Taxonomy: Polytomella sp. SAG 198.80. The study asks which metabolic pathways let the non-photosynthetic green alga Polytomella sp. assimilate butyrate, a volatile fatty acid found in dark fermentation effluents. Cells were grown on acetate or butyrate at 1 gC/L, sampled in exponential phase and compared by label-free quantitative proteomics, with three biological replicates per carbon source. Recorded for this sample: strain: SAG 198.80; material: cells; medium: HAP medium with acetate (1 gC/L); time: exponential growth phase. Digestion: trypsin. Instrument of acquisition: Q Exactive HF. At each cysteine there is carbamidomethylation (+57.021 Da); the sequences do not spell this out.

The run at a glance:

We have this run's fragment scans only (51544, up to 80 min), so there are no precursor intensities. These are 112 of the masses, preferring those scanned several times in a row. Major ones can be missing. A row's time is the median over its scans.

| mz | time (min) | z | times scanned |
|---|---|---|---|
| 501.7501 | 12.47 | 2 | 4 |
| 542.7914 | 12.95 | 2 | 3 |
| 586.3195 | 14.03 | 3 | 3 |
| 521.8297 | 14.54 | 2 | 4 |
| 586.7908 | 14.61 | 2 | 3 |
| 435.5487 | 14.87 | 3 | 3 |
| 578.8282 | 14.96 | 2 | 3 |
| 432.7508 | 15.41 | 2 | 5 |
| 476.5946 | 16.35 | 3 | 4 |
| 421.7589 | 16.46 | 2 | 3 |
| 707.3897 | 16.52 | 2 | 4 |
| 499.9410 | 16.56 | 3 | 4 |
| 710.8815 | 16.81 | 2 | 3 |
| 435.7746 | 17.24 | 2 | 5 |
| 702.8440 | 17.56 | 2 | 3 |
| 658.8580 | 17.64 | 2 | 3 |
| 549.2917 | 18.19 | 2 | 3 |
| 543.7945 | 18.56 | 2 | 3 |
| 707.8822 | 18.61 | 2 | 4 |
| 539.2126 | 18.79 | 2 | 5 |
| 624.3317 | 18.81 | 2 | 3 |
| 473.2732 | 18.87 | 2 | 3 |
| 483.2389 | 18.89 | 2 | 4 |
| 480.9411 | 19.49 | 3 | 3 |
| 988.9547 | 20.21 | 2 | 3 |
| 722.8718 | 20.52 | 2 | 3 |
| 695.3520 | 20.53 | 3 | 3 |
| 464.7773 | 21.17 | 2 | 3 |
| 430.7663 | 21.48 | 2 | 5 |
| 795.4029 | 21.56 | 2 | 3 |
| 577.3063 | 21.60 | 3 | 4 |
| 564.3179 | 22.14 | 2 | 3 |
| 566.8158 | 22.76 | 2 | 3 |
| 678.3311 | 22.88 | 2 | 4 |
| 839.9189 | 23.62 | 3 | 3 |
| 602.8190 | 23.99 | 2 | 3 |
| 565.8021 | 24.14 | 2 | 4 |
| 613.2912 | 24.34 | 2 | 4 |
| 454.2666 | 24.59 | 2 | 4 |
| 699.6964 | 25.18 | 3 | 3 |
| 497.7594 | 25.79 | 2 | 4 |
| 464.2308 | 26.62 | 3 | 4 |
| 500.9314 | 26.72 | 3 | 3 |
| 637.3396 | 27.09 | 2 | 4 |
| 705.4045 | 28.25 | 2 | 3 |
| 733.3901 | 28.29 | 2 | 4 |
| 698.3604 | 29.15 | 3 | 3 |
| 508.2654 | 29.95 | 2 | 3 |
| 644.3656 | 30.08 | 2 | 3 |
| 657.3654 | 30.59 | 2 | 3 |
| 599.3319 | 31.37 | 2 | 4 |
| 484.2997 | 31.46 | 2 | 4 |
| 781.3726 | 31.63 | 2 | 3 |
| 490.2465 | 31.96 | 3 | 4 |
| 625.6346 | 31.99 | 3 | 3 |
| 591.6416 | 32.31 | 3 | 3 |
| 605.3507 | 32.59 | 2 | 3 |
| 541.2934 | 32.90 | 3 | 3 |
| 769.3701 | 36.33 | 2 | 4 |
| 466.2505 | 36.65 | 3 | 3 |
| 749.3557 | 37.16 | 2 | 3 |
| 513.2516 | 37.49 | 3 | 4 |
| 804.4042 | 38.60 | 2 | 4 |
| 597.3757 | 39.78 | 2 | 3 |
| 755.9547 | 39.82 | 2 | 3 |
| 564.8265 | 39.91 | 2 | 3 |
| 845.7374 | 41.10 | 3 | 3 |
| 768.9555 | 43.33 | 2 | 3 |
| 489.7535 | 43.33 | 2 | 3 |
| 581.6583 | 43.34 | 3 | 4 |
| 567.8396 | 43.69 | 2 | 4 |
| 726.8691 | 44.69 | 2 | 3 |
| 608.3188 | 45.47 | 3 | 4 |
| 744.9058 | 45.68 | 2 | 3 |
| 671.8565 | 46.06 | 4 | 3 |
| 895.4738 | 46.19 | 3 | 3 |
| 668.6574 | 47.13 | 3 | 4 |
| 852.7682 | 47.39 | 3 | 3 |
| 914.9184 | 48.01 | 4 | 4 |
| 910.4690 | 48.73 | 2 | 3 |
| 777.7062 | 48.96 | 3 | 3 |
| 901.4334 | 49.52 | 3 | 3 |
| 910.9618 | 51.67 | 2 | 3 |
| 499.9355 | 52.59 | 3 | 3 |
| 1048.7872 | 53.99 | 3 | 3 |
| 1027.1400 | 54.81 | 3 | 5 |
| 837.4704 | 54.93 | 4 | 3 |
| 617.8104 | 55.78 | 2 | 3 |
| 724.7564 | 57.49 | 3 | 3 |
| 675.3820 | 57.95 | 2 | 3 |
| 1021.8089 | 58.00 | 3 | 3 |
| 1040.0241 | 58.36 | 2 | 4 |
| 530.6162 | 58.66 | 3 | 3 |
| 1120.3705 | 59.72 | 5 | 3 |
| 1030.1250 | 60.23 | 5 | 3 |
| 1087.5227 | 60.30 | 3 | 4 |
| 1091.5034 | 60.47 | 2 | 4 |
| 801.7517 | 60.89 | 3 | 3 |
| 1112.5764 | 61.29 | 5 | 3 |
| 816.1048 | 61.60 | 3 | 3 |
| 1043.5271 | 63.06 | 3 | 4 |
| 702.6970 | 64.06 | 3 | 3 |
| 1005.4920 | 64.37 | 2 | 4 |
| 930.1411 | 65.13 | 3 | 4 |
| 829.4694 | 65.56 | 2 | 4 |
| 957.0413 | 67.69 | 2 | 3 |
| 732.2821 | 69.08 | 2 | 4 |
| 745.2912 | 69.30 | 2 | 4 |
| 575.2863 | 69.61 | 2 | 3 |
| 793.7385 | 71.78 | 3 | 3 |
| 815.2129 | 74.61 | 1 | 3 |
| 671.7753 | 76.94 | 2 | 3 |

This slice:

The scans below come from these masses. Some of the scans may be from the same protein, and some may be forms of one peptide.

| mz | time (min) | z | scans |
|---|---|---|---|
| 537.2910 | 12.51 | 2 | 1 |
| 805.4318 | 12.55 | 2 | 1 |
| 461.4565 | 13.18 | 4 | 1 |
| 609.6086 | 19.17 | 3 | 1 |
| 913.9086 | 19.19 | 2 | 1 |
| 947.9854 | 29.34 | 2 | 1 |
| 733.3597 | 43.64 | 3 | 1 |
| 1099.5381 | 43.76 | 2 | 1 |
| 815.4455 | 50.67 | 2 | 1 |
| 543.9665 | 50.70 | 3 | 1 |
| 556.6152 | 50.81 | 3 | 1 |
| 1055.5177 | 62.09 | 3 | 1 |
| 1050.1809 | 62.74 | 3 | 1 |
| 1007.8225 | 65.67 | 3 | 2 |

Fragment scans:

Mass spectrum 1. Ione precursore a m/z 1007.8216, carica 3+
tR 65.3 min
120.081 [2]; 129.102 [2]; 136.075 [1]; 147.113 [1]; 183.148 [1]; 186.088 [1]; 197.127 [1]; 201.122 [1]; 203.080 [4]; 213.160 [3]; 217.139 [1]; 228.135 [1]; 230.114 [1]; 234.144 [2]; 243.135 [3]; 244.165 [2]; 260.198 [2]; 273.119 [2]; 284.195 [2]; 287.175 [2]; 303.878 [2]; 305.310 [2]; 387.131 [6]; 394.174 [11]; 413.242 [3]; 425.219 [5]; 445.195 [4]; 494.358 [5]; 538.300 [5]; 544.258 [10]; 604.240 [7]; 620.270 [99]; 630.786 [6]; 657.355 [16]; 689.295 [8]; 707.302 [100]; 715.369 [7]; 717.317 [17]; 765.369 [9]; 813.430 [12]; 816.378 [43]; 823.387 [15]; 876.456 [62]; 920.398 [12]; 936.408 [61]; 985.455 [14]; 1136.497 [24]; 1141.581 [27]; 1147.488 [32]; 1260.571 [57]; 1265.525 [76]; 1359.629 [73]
Ranked matches:
1. AMESGQLVSDEIVIGLIEEATQSPECSK via the M+1 peak	99%
Marked peaks: 147.113 -> y1 | 234.144 -> y2 | 394.174 -> y3 | 620.270 -> y5 | 707.302 -> y6 | 936.408 -> y8 | 1136.497 -> y10 | 1265.525 -> y11 | 604.240 -> b6 | 717.317 -> b7 | 816.378 -> b8 | 1147.488 -> b11 | 1260.571 -> b12 | 1359.629 -> b13 | 129.102 -> y1-H2O | 689.295 -> y6-H2O | 186.088 -> internal GQ | 213.160 -> internal LV | 230.114 -> internal TQ | 243.135 -> internal EI | 273.119 -> internal SGQ | 284.195 -> internal IGL | 387.131 -> internal PEC | 445.195 -> internal SDEI

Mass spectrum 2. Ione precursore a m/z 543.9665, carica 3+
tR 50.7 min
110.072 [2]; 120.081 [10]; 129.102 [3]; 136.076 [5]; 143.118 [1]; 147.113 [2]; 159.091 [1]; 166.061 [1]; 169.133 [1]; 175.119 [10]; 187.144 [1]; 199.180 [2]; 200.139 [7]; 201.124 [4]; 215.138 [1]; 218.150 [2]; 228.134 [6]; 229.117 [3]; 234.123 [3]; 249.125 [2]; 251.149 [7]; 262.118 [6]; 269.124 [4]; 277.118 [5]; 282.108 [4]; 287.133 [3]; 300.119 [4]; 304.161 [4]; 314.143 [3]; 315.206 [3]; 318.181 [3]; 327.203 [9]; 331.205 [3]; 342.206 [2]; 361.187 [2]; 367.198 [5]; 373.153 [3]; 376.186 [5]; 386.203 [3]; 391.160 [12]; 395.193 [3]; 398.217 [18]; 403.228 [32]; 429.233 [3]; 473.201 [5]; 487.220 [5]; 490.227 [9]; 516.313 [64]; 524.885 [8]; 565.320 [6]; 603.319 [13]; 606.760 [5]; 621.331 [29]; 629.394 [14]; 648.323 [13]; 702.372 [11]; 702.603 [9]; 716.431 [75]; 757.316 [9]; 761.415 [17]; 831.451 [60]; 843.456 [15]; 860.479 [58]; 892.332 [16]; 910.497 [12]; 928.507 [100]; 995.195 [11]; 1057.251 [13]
Ranked matches:
1. VLNFEVPDSLLVER	99%
Marked peaks: 175.119 -> y1 | 304.161 -> y2 | 403.228 -> y3 | 516.313 -> y4 | 629.394 -> y5 | 315.206 -> y5^2+ | 716.431 -> y6 | 831.451 -> y7 | 928.507 -> y8 | 327.203 -> b3 | 603.319 -> b5 | 702.372 -> b6 | 287.133 -> y2-NH3 | 386.203 -> y3-NH3 | 910.497 -> y8-H2O | 200.139 -> internal LN-CO | 201.124 -> internal SL | 228.134 -> internal LN | 229.117 -> internal EV | 234.123 -> internal NF-CO | 249.125 -> internal FE-CO | 262.118 -> internal NF | 277.118 -> internal FE | 282.108 -> internal PDS-H2O | 300.119 -> internal PDS | 376.186 -> internal FEV | 391.160 -> internal NFE | 429.233 -> internal DSLL | 490.227 -> internal NFEV | 120.081 -> imm F

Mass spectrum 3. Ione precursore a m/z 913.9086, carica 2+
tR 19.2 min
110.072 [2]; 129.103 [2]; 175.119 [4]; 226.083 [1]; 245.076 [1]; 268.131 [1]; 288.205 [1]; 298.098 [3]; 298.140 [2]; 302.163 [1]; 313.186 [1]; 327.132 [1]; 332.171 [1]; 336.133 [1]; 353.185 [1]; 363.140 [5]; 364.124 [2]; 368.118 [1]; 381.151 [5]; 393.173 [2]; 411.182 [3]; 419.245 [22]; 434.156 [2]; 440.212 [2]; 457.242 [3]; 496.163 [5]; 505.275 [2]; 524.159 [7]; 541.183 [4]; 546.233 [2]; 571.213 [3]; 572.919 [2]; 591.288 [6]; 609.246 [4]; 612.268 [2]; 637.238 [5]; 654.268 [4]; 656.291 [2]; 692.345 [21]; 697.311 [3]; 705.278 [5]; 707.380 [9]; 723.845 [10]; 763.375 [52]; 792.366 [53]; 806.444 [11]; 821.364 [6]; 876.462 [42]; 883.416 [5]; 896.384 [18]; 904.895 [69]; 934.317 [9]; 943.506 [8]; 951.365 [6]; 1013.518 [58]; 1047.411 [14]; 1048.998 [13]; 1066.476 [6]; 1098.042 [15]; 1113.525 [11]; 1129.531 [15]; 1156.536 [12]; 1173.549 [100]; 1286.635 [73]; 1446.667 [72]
Ranked matches:
1. QDHCLCHLATGDMLR	99%
Marked peaks: 175.119 -> y1 | 288.205 -> y2 | 419.245 -> y3 | 591.288 -> y5 | 692.345 -> y6 | 763.375 -> y7 | 876.462 -> y8 | 1013.518 -> y9 | 1173.549 -> y10 | 1286.635 -> y11 | 1446.667 -> y12 | 723.845 -> y12^2+ | 792.366 -> y13^2+ | 381.151 -> b3 | 541.183 -> b4 | 654.268 -> b5 | 951.365 -> b7 | 1156.536 -> y10-NH3 | 226.083 -> b2-H2O | 363.140 -> b3-H2O | 364.124 -> b3-NH3 | 524.159 -> b4-NH3 | 637.238 -> b5-NH3 | 1047.411 -> b8-NH3 | 904.895 -> prec-H2O^2+ | 298.098 -> internal HC | 411.182 -> internal HCL | 434.156 -> internal CLC | 571.213 -> internal HCLC | 110.072 -> imm H

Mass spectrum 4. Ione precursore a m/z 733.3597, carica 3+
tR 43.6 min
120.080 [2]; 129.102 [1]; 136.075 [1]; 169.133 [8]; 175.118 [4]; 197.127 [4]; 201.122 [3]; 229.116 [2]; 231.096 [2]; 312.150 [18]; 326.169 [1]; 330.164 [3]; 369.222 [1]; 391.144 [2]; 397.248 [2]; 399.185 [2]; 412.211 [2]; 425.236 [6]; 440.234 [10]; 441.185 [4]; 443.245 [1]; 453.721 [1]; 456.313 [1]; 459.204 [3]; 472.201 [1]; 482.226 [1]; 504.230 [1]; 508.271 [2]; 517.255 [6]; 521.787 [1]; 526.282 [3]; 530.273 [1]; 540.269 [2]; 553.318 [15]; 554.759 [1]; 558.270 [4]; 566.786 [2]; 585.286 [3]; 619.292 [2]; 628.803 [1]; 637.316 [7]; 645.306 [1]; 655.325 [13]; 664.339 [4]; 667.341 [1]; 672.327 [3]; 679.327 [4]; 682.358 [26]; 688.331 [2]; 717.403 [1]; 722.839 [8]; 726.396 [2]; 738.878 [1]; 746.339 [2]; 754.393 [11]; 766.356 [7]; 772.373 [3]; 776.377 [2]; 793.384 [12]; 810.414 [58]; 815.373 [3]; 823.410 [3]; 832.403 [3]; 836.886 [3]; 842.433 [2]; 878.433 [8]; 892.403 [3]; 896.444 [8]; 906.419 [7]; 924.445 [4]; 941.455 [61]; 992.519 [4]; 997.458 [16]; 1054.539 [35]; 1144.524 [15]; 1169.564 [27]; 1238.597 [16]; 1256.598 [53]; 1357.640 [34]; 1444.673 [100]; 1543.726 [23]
Ranked matches:
1. PVDLTEVSTSDLMQEIQHR	99%
Marked peaks: 175.118 -> y1 | 440.234 -> y3 | 553.318 -> y4 | 682.358 -> y5 | 810.414 -> y6 | 941.455 -> y7 | 1054.539 -> y8 | 1169.564 -> y9 | 585.286 -> y9^2+ | 1256.598 -> y10 | 628.803 -> y10^2+ | 1357.640 -> y11 | 679.327 -> y11^2+ | 1444.673 -> y12 | 722.839 -> y12^2+ | 1543.726 -> y13 | 772.373 -> y13^2+ | 197.127 -> b2 | 312.150 -> b3 | 425.236 -> b4 | 526.282 -> b5 | 655.325 -> b6 | 754.393 -> b7 | 1144.524 -> b11 | 793.384 -> y6-NH3 | 1238.597 -> y10-H2O | 508.271 -> b5-H2O | 637.316 -> b6-H2O | 823.410 -> b8-H2O | 169.133 -> a2 | 726.396 -> a7 | 201.122 -> internal DL-CO | 229.116 -> internal DL | 231.096 -> internal TE | 330.164 -> internal DLT | 391.144 -> internal STSD | 443.245 -> internal LTEV | 459.204 -> internal DLTE

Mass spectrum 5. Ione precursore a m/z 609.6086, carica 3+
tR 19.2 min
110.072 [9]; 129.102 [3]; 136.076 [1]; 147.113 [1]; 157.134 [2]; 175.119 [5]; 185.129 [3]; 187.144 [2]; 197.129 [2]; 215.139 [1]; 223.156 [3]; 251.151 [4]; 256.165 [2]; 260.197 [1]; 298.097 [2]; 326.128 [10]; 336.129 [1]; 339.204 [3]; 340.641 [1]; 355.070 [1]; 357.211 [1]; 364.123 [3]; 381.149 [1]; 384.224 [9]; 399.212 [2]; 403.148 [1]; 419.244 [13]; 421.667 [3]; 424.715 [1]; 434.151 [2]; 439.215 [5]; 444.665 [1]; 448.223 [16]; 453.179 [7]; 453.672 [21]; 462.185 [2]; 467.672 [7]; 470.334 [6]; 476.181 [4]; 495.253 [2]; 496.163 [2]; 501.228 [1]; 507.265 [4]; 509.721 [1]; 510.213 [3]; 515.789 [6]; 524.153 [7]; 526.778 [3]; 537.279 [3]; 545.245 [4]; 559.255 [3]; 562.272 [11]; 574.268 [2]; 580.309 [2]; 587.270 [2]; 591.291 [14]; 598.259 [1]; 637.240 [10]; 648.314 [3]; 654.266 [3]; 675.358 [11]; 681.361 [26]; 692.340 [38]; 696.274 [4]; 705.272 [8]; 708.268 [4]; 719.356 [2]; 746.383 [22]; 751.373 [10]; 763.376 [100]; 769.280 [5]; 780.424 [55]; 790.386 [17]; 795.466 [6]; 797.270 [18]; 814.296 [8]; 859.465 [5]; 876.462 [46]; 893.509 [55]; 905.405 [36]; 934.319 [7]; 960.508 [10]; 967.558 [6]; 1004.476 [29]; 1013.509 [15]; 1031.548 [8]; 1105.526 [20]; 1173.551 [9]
Same neutral mass as scan 3, at another charge and at about the same time. The peaks in common include that scan's b5, y1, y3, y5, y6, y7, y8 and y10.
Ranked matches:
1. QDHCLCHLATGDMLR	99%
Marked peaks: 175.119 -> y1 | 419.244 -> y3 | 591.291 -> y5 | 692.340 -> y6 | 763.376 -> y7 | 876.462 -> y8 | 507.265 -> y9^2+ | 1173.551 -> y10 | 381.149 -> b3 | 654.266 -> b5 | 814.296 -> b6 | 476.181 -> b7^2+ | 574.268 -> y5-NH3 | 364.123 -> b3-NH3 | 524.153 -> b4-NH3 | 637.240 -> b5-NH3 | 797.270 -> b6-NH3 | 467.672 -> b7-NH3^2+ | 696.274 -> b12-NH3^2+ | 434.151 -> internal CLC | 110.072 -> imm H

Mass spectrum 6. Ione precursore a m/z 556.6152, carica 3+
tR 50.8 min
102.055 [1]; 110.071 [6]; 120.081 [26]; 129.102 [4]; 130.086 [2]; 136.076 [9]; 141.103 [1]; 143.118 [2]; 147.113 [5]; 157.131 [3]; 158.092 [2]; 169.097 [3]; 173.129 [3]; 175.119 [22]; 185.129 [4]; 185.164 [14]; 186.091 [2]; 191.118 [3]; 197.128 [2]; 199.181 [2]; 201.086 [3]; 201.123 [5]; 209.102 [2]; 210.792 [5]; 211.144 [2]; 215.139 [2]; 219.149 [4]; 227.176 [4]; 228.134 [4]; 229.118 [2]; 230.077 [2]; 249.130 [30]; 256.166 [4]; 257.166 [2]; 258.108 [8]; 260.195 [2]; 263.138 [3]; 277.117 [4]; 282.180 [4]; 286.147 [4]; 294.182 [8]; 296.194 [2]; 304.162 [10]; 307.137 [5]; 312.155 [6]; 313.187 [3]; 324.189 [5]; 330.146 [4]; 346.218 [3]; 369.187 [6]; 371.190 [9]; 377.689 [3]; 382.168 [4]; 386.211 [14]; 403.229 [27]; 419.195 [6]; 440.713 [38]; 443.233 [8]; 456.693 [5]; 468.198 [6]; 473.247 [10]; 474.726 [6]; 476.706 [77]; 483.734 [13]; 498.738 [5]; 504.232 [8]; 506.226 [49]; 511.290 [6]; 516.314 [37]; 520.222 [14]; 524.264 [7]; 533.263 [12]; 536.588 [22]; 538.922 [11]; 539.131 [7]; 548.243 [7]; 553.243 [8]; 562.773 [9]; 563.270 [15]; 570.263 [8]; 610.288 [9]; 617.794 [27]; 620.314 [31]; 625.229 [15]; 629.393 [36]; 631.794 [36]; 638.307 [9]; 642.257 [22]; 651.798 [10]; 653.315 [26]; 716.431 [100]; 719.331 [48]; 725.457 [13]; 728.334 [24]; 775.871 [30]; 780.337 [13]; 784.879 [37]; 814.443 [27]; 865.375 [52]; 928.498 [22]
Against scan 2, this peptide measures about 37.95 Da heavier. Recurring here: that scan's y1, y2, y3, y4, y5 and y6.
Ranked matches:
1. VLNFEVPDSLLVER with a potassium ion in place of a proton (+37.956 Da); the site is not settled	90%
Marked peaks: 175.119 -> y1 | 304.162 -> y2 | 403.229 -> y3 | 516.314 -> y4 | 629.393 -> y5 | 716.431 -> y6 | 483.734 -> y8^2+ | 533.263 -> y9^2+ | 728.334 -> y12^2+ | 784.879 -> y13^2+ | 158.092 -> y1-NH3 | 286.147 -> y2-H2O | 474.726 -> y8-H2O^2+ | 524.264 -> y9-H2O^2+ | 719.331 -> y12-H2O^2+ | 775.871 -> y13-H2O^2+ | 185.164 -> a2 | 102.055 -> imm E | 120.081 -> imm F

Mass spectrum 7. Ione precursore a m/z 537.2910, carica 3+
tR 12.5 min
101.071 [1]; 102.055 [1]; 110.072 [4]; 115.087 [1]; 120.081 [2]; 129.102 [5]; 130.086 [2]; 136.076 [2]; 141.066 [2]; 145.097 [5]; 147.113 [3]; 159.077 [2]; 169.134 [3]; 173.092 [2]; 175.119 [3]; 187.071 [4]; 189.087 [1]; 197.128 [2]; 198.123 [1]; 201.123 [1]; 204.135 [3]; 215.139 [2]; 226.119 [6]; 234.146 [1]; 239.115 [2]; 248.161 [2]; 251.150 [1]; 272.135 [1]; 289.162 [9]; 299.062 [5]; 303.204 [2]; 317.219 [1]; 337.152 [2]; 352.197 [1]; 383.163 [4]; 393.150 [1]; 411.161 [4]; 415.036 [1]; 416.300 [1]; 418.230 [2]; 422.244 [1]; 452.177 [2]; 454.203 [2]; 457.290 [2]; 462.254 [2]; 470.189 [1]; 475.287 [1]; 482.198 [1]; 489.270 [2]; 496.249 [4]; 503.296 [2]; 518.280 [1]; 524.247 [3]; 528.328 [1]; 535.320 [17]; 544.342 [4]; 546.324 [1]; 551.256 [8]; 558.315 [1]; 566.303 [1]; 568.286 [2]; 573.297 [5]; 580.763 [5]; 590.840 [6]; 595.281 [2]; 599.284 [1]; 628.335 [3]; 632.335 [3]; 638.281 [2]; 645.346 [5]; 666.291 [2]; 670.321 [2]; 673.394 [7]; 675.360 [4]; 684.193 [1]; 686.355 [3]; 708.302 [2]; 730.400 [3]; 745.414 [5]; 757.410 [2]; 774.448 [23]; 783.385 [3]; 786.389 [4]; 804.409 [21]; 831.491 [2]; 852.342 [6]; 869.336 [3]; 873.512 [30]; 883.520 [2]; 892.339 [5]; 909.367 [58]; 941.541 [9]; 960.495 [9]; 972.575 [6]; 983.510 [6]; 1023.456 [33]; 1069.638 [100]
Ranked matches:
1. ADEPQPVVTEQIRK	99%
Marked peaks: 147.113 -> y1 | 416.300 -> y3 | 673.394 -> y5 | 774.448 -> y6 | 873.512 -> y7 | 972.575 -> y8 | 1069.638 -> y9 | 535.320 -> y9^2+ | 187.071 -> b2 | 638.281 -> b6 | 129.102 -> y1-H2O | 130.086 -> y1-NH3 | 757.410 -> y6-NH3 | 590.840 -> y10-NH3^2+ | 159.077 -> a2 | 470.189 -> internal DEPQ | 101.071 -> imm Q | 102.055 -> imm E

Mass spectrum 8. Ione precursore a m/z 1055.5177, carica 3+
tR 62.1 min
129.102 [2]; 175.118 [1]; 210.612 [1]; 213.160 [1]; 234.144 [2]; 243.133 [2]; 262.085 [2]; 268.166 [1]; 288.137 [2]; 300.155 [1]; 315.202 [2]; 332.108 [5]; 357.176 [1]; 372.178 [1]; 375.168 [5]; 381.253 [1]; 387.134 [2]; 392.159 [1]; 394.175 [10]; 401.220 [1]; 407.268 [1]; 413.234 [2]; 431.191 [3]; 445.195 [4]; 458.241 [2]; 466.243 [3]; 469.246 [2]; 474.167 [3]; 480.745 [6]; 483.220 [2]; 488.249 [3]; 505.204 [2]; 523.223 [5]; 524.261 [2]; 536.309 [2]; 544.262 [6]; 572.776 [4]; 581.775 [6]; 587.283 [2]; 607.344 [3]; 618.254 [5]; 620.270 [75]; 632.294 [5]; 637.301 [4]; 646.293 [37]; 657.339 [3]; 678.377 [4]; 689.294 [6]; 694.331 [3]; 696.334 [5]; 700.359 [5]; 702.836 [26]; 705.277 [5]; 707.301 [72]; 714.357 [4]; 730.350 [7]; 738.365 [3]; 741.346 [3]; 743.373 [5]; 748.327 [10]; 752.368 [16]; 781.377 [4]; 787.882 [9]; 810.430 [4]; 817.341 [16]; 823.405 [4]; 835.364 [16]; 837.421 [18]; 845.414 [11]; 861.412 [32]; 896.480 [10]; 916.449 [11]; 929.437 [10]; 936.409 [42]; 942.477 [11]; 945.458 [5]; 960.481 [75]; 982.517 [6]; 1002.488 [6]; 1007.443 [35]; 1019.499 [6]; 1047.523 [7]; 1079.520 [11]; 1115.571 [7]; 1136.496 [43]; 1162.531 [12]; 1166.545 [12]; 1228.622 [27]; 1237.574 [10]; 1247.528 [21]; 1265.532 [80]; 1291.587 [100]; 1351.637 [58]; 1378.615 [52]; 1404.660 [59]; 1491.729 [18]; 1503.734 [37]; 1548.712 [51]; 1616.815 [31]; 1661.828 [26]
Ranked matches:
1. KAM(ox)ESGQLVSDEIVIGLIEEATQSPECSK	99%
Marked peaks: 234.144 -> y2 | 394.175 -> y3 | 523.223 -> y4 | 707.301 -> y6 | 835.364 -> y7 | 936.409 -> y8 | 1007.443 -> y9 | 1136.496 -> y10 | 1265.532 -> y11 | 1378.615 -> y12 | 1548.712 -> y14 | 620.270 -> b6 | 748.327 -> b7 | 861.412 -> b8 | 960.481 -> b9 | 480.745 -> b9^2+ | 1047.523 -> b10 | 524.261 -> b10^2+ | 1162.531 -> b11 | 581.775 -> b11^2+ | 1291.587 -> b12 | 646.293 -> b12^2+ | 1404.660 -> b13 | 702.836 -> b13^2+ | 1503.734 -> b14 | 752.368 -> b14^2+ | 1616.815 -> b15 | 837.421 -> b16^2+ | 129.102 -> y1-H2O | 505.204 -> y4-H2O | 689.294 -> y6-H2O | 817.341 -> y7-H2O | 1247.528 -> y11-H2O | 896.480 -> b9-CH4SO | 942.477 -> b9-H2O | 572.776 -> b11-H2O^2+ | 694.331 -> b13-NH3^2+ | 743.373 -> b14-H2O^2+ | 213.160 -> internal LV | 243.133 -> internal EI | 332.108 -> internal SDE | 372.178 -> internal IEE | 387.134 -> internal PEC | 445.195 -> internal SDEI | 474.167 -> internal SPEC
Likely co-fragmented peptide: ILTPSSASAFVVDPM(ox)SYFASYYTSVYQR/3 at m/z 1056.17, with 175.118 -> y1 | 466.243 -> y3 | 916.449 -> y7 | 1079.520 -> y8 | 1166.545 -> y9

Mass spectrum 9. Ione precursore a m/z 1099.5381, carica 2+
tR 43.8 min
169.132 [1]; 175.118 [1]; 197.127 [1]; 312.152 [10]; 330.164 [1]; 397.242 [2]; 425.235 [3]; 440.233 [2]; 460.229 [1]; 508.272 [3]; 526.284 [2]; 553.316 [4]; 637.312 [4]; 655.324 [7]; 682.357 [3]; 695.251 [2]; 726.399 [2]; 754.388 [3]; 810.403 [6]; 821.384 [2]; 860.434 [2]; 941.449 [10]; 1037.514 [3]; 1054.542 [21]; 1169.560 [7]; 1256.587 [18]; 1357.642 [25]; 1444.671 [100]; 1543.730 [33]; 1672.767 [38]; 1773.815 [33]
The same neutral mass as scan 4, at another charge and at about the same time. Shared peaks include that scan's y6, y7, y8, y9, y10, y11, y12 and y13.
Ranked matches:
1. PVDLTEVSTSDLMQEIQHR	99%
Marked peaks: 175.118 -> y1 | 440.233 -> y3 | 553.316 -> y4 | 682.357 -> y5 | 810.403 -> y6 | 941.449 -> y7 | 1054.542 -> y8 | 1169.560 -> y9 | 1256.587 -> y10 | 1357.642 -> y11 | 1444.671 -> y12 | 1543.730 -> y13 | 1672.767 -> y14 | 1773.815 -> y15 | 197.127 -> b2 | 312.152 -> b3 | 425.235 -> b4 | 526.284 -> b5 | 655.324 -> b6 | 754.388 -> b7 | 1037.514 -> y8-NH3 | 508.272 -> b5-H2O | 637.312 -> b6-H2O | 169.132 -> a2 | 397.242 -> a4 | 726.399 -> a7 | 330.164 -> internal DLT

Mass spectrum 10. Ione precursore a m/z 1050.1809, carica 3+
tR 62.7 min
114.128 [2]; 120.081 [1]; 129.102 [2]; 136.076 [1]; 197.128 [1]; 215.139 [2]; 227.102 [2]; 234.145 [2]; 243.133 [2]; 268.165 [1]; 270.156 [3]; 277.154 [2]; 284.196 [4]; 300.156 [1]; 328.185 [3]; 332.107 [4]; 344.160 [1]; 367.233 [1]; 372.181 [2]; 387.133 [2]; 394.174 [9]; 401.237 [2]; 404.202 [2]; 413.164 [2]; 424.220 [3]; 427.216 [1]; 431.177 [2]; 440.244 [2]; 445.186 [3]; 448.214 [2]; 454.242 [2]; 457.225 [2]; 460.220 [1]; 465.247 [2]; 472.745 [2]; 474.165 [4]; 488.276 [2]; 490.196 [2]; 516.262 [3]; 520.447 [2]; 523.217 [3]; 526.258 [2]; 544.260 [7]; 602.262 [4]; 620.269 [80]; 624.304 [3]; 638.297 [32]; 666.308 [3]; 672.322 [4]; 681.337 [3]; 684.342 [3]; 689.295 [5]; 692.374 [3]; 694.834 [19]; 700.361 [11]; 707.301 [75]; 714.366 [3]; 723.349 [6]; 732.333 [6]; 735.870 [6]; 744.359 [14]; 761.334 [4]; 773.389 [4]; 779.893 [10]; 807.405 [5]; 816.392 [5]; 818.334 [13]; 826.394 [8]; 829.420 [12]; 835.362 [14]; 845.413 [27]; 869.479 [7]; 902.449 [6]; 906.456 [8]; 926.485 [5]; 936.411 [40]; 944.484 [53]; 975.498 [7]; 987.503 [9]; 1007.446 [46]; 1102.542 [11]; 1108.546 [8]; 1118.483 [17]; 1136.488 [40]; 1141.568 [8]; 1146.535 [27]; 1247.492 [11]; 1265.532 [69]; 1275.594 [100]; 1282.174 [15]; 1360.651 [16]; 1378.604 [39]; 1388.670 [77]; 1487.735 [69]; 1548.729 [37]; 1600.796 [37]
Compared with scan 8, the neutral mass is about 16.01 Da lighter. The peaks in common include that scan's y6, y7, y8, y9, y10, y11, y12 and y14. Moved by the same mass, divided by the ion's charge: that scan's b7 to 732.333, b8 to 845.413, b9 to 944.484, b9^2+ to 472.745, b10^2+ to 516.262.
Ranked matches:
1. KAMESGQLVSDEIVIGLIEEATQSPECSK	99%
Marked peaks: 234.145 -> y2 | 394.174 -> y3 | 523.217 -> y4 | 620.269 -> y5 | 707.301 -> y6 | 835.362 -> y7 | 936.411 -> y8 | 1007.446 -> y9 | 1136.488 -> y10 | 1265.532 -> y11 | 1378.604 -> y12 | 1548.729 -> y14 | 460.220 -> b4 | 732.333 -> b7 | 845.413 -> b8 | 944.484 -> b9 | 472.745 -> b9^2+ | 516.262 -> b10^2+ | 1146.535 -> b11 | 1275.594 -> b12 | 638.297 -> b12^2+ | 1388.670 -> b13 | 694.834 -> b13^2+ | 1487.735 -> b14 | 829.420 -> b16^2+ | 129.102 -> y1-H2O | 602.262 -> y5-H2O | 689.295 -> y6-H2O | 818.334 -> y7-NH3 | 1118.483 -> y10-H2O | 926.485 -> b9-H2O | 735.870 -> b14-NH3^2+ | 215.139 -> internal EI-CO | 227.102 -> internal PE | 243.133 -> internal EI | 284.196 -> internal IGL | 332.107 -> internal SDE | 387.133 -> internal PEC | 431.177 -> internal VSDE | 457.225 -> internal DEIV | 474.165 -> internal SPEC

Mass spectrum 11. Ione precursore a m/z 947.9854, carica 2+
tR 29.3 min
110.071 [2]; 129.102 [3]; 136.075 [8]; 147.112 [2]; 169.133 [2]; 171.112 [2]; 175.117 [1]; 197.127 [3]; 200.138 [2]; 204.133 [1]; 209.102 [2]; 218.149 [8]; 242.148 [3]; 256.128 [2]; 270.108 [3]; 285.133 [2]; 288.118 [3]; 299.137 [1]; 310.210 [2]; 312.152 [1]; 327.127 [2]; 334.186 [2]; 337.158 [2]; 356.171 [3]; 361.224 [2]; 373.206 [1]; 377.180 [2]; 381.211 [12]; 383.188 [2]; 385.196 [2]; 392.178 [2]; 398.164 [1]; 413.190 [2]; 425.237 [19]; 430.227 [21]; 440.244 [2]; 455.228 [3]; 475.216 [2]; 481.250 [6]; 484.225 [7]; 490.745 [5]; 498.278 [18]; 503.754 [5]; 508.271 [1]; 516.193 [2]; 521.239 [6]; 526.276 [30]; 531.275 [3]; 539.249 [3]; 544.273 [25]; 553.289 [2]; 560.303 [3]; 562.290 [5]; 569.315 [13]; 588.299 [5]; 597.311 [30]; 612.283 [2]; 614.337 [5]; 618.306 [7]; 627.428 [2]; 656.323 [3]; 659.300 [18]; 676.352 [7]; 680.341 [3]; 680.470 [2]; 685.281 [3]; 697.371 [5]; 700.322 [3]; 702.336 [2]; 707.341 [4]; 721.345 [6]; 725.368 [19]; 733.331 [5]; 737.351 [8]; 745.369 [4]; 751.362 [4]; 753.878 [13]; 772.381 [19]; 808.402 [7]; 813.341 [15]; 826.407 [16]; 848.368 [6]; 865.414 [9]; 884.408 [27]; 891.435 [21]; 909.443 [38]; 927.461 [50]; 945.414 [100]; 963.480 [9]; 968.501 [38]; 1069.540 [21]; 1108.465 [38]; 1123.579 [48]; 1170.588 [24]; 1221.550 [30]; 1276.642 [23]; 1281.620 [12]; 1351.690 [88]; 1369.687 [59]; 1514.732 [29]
Ranked matches:
1. LGAFHAQTTPVIDYYAK	99%
Marked peaks: 147.112 -> y1 | 218.149 -> y2 | 381.211 -> y3 | 544.273 -> y4 | 659.300 -> y5 | 772.381 -> y6 | 968.501 -> y8 | 1069.540 -> y9 | 1170.588 -> y10 | 1369.687 -> y12 | 753.878 -> y13^2+ | 891.435 -> y16^2+ | 171.112 -> b2 | 242.148 -> b3 | 526.276 -> b5 | 597.311 -> b6 | 725.368 -> b7 | 826.407 -> b8 | 927.461 -> b9 | 1123.579 -> b11 | 562.290 -> b11^2+ | 1351.690 -> b13 | 676.352 -> b13^2+ | 129.102 -> y1-H2O | 200.138 -> y2-H2O | 1281.620 -> y11-NH3 | 745.369 -> y13-NH3^2+ | 808.402 -> b8-H2O | 909.443 -> b9-H2O | 455.228 -> b9-H2O^2+ | 503.754 -> b10-H2O^2+ | 553.289 -> b11-H2O^2+ | 498.278 -> a5 | 569.315 -> a6 | 697.371 -> a7 | 169.133 -> internal PV-CO | 197.127 -> internal PV | 209.102 -> internal HA | 285.133 -> internal FH | 310.210 -> internal PVI | 337.158 -> internal HAQ | 356.171 -> internal AFH | 392.178 -> internal IDY | 413.190 -> internal GAFH | 425.237 -> internal PVID | 484.225 -> internal FHAQ | 588.299 -> internal PVIDY | 751.362 -> internal PVIDYY | 110.071 -> imm H | 136.075 -> imm Y

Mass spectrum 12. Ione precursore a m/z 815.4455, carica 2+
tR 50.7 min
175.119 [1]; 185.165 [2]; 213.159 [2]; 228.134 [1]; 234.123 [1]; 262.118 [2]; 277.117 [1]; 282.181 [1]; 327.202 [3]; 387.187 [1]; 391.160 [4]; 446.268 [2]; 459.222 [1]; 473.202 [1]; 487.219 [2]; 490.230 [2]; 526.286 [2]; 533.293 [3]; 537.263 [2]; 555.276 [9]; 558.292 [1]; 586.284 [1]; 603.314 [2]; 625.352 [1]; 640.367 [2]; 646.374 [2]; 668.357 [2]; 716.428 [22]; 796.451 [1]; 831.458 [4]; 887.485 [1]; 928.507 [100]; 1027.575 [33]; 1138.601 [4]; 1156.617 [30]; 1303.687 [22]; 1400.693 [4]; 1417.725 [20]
Same neutral mass as scan 2, at another charge and at about the same time. Recurring here: scan 2's b3, b5, y1, y6, y7 and y8.
Ranked matches:
1. VLNFEVPDSLLVER	99%
Marked peaks: 175.119 -> y1 | 716.428 -> y6 | 831.458 -> y7 | 928.507 -> y8 | 1027.575 -> y9 | 1156.617 -> y10 | 1303.687 -> y11 | 1417.725 -> y12 | 213.159 -> b2 | 327.202 -> b3 | 603.314 -> b5 | 1138.601 -> y10-H2O | 1400.693 -> y12-NH3 | 586.284 -> b5-NH3 | 185.165 -> a2 | 228.134 -> internal LN | 234.123 -> internal NF-CO | 262.118 -> internal NF | 277.117 -> internal FE | 391.160 -> internal NFE | 490.230 -> internal NFEV | 526.286 -> internal PDSLL | 625.352 -> internal PDSLLV

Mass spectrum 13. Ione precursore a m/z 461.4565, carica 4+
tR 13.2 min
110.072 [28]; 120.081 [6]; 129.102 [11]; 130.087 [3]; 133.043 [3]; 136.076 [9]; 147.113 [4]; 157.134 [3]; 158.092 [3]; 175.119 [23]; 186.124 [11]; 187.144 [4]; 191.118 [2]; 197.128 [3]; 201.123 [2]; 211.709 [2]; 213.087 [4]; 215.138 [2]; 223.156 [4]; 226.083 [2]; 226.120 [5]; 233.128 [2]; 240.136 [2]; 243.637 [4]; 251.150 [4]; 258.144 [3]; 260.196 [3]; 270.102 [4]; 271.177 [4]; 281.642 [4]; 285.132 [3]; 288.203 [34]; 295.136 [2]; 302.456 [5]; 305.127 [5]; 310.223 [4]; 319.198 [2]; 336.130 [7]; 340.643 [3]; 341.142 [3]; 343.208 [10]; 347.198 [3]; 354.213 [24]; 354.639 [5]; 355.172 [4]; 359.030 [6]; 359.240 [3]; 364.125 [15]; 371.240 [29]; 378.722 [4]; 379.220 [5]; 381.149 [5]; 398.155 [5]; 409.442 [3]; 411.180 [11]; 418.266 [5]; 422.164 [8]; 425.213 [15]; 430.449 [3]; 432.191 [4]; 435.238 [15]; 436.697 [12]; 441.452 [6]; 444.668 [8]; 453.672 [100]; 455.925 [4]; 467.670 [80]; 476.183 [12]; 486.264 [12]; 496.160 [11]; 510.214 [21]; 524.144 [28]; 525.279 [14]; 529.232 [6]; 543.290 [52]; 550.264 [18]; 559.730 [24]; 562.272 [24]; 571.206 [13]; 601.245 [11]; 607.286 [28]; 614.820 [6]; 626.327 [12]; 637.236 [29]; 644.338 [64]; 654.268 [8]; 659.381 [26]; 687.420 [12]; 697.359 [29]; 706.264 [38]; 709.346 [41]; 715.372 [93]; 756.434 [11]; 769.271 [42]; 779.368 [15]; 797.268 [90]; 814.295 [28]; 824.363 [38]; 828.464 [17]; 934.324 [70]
Against scan 5, the neutral mass is about 15.99 Da heavier. Recurring here: that scan's b3, b5, b6, b7^2+ and y1. Shifted by that mass: scan 5's y3 to 435.238, y5 to 607.286, y7 to 779.368.
Ranked matches:
1. QDHCLCHLATGDM(ox)LR	99%
Marked peaks: 175.119 -> y1 | 288.203 -> y2 | 435.238 -> y3 | 550.264 -> y4 | 607.286 -> y5 | 779.368 -> y7 | 381.149 -> b3 | 654.268 -> b5 | 814.295 -> b6 | 476.183 -> b7^2+ | 158.092 -> y1-NH3 | 271.177 -> y2-NH3 | 371.240 -> y3-CH4SO | 486.264 -> y4-CH4SO | 543.290 -> y5-CH4SO | 295.136 -> y5-H2O^2+ | 644.338 -> y6-CH4SO | 715.372 -> y7-CH4SO | 226.083 -> b2-H2O | 364.125 -> b3-NH3 | 637.236 -> b5-NH3 | 797.268 -> b6-NH3 | 934.324 -> b7-NH3 | 467.670 -> b7-NH3^2+ | 559.730 -> b9-NH3^2+ | 411.180 -> internal HCL | 110.072 -> imm H | 133.043 -> imm C(cam)

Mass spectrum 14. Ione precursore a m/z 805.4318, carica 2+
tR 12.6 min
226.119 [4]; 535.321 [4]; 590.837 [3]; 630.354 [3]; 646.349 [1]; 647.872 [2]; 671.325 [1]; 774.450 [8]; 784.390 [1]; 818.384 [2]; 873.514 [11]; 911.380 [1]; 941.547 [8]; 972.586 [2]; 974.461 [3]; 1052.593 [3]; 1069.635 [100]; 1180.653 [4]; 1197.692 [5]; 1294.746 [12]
The same neutral mass as scan 7, at another charge and at about the same time. Shared peaks include scan 7's y6, y7, y8, y9 and y9^2+.
Ranked matches:
1. ADEPQPVVTEQIRK	90%
Marked peaks: 774.450 -> y6 | 873.514 -> y7 | 972.586 -> y8 | 1069.635 -> y9 | 535.321 -> y9^2+ | 1197.692 -> y10 | 1294.746 -> y11 | 647.872 -> y11^2+ | 590.837 -> y10-NH3^2+ | 226.119 -> internal PQ

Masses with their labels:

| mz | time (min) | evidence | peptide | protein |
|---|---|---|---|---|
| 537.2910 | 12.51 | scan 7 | ADEPQPVVTEQIRK | adenylate kinase (A0A7S0V1Q0) |
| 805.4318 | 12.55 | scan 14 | ADEPQPVVTEQIRK | adenylate kinase (A0A7S0V1Q0) |
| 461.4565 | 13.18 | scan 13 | QDHCLCHLATGDM(ox)LR | adenylate kinase (A0A7S0V1Q0) |
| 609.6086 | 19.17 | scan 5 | QDHCLCHLATGDMLR | adenylate kinase (A0A7S0V1Q0) |
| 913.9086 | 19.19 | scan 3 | QDHCLCHLATGDMLR | adenylate kinase (A0A7S0V1Q0) |
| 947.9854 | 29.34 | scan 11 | LGAFHAQTTPVIDYYAK | adenylate kinase (A0A7S0V1Q0) |
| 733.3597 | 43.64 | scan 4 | PVDLTEVSTSDLMQEIQHR | adenylate kinase (A0A7S0V1Q0) |
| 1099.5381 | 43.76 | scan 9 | PVDLTEVSTSDLMQEIQHR | adenylate kinase (A0A7S0V1Q0) |
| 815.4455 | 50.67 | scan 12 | VLNFEVPDSLLVER | adenylate kinase (A0A7S0V1Q0) |
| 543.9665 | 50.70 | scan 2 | VLNFEVPDSLLVER | adenylate kinase (A0A7S0V1Q0) |
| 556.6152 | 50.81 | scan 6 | VLNFEVPDSLLVER with a potassium ion in place of a proton (+37.956 Da) (unlocalised) | adenylate kinase (A0A7S0V1Q0) |
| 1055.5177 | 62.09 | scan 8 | KAM(ox)ESGQLVSDEIVIGLIEEATQSPECSK | adenylate kinase (A0A7S0V1Q0) |
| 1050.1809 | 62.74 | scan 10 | KAMESGQLVSDEIVIGLIEEATQSPECSK | adenylate kinase (A0A7S0V1Q0) |
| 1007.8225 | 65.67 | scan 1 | AMESGQLVSDEIVIGLIEEATQSPECSK via the M+1 peak | adenylate kinase (A0A7S0V1Q0) |

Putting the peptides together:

- Scans 1, 2, 3, 4, 5, 6, 7, 8, 9, 10, 11, 12, 13 and 14: 7 peptides of adenylate kinase (PPAR00522_LOCUS13274, A0A7S0V1Q0, Polytomella parva). These scans cover residues 2-20, 50-64, 79-107, 138-151, 200-216 and 223-236 of its 238 residues.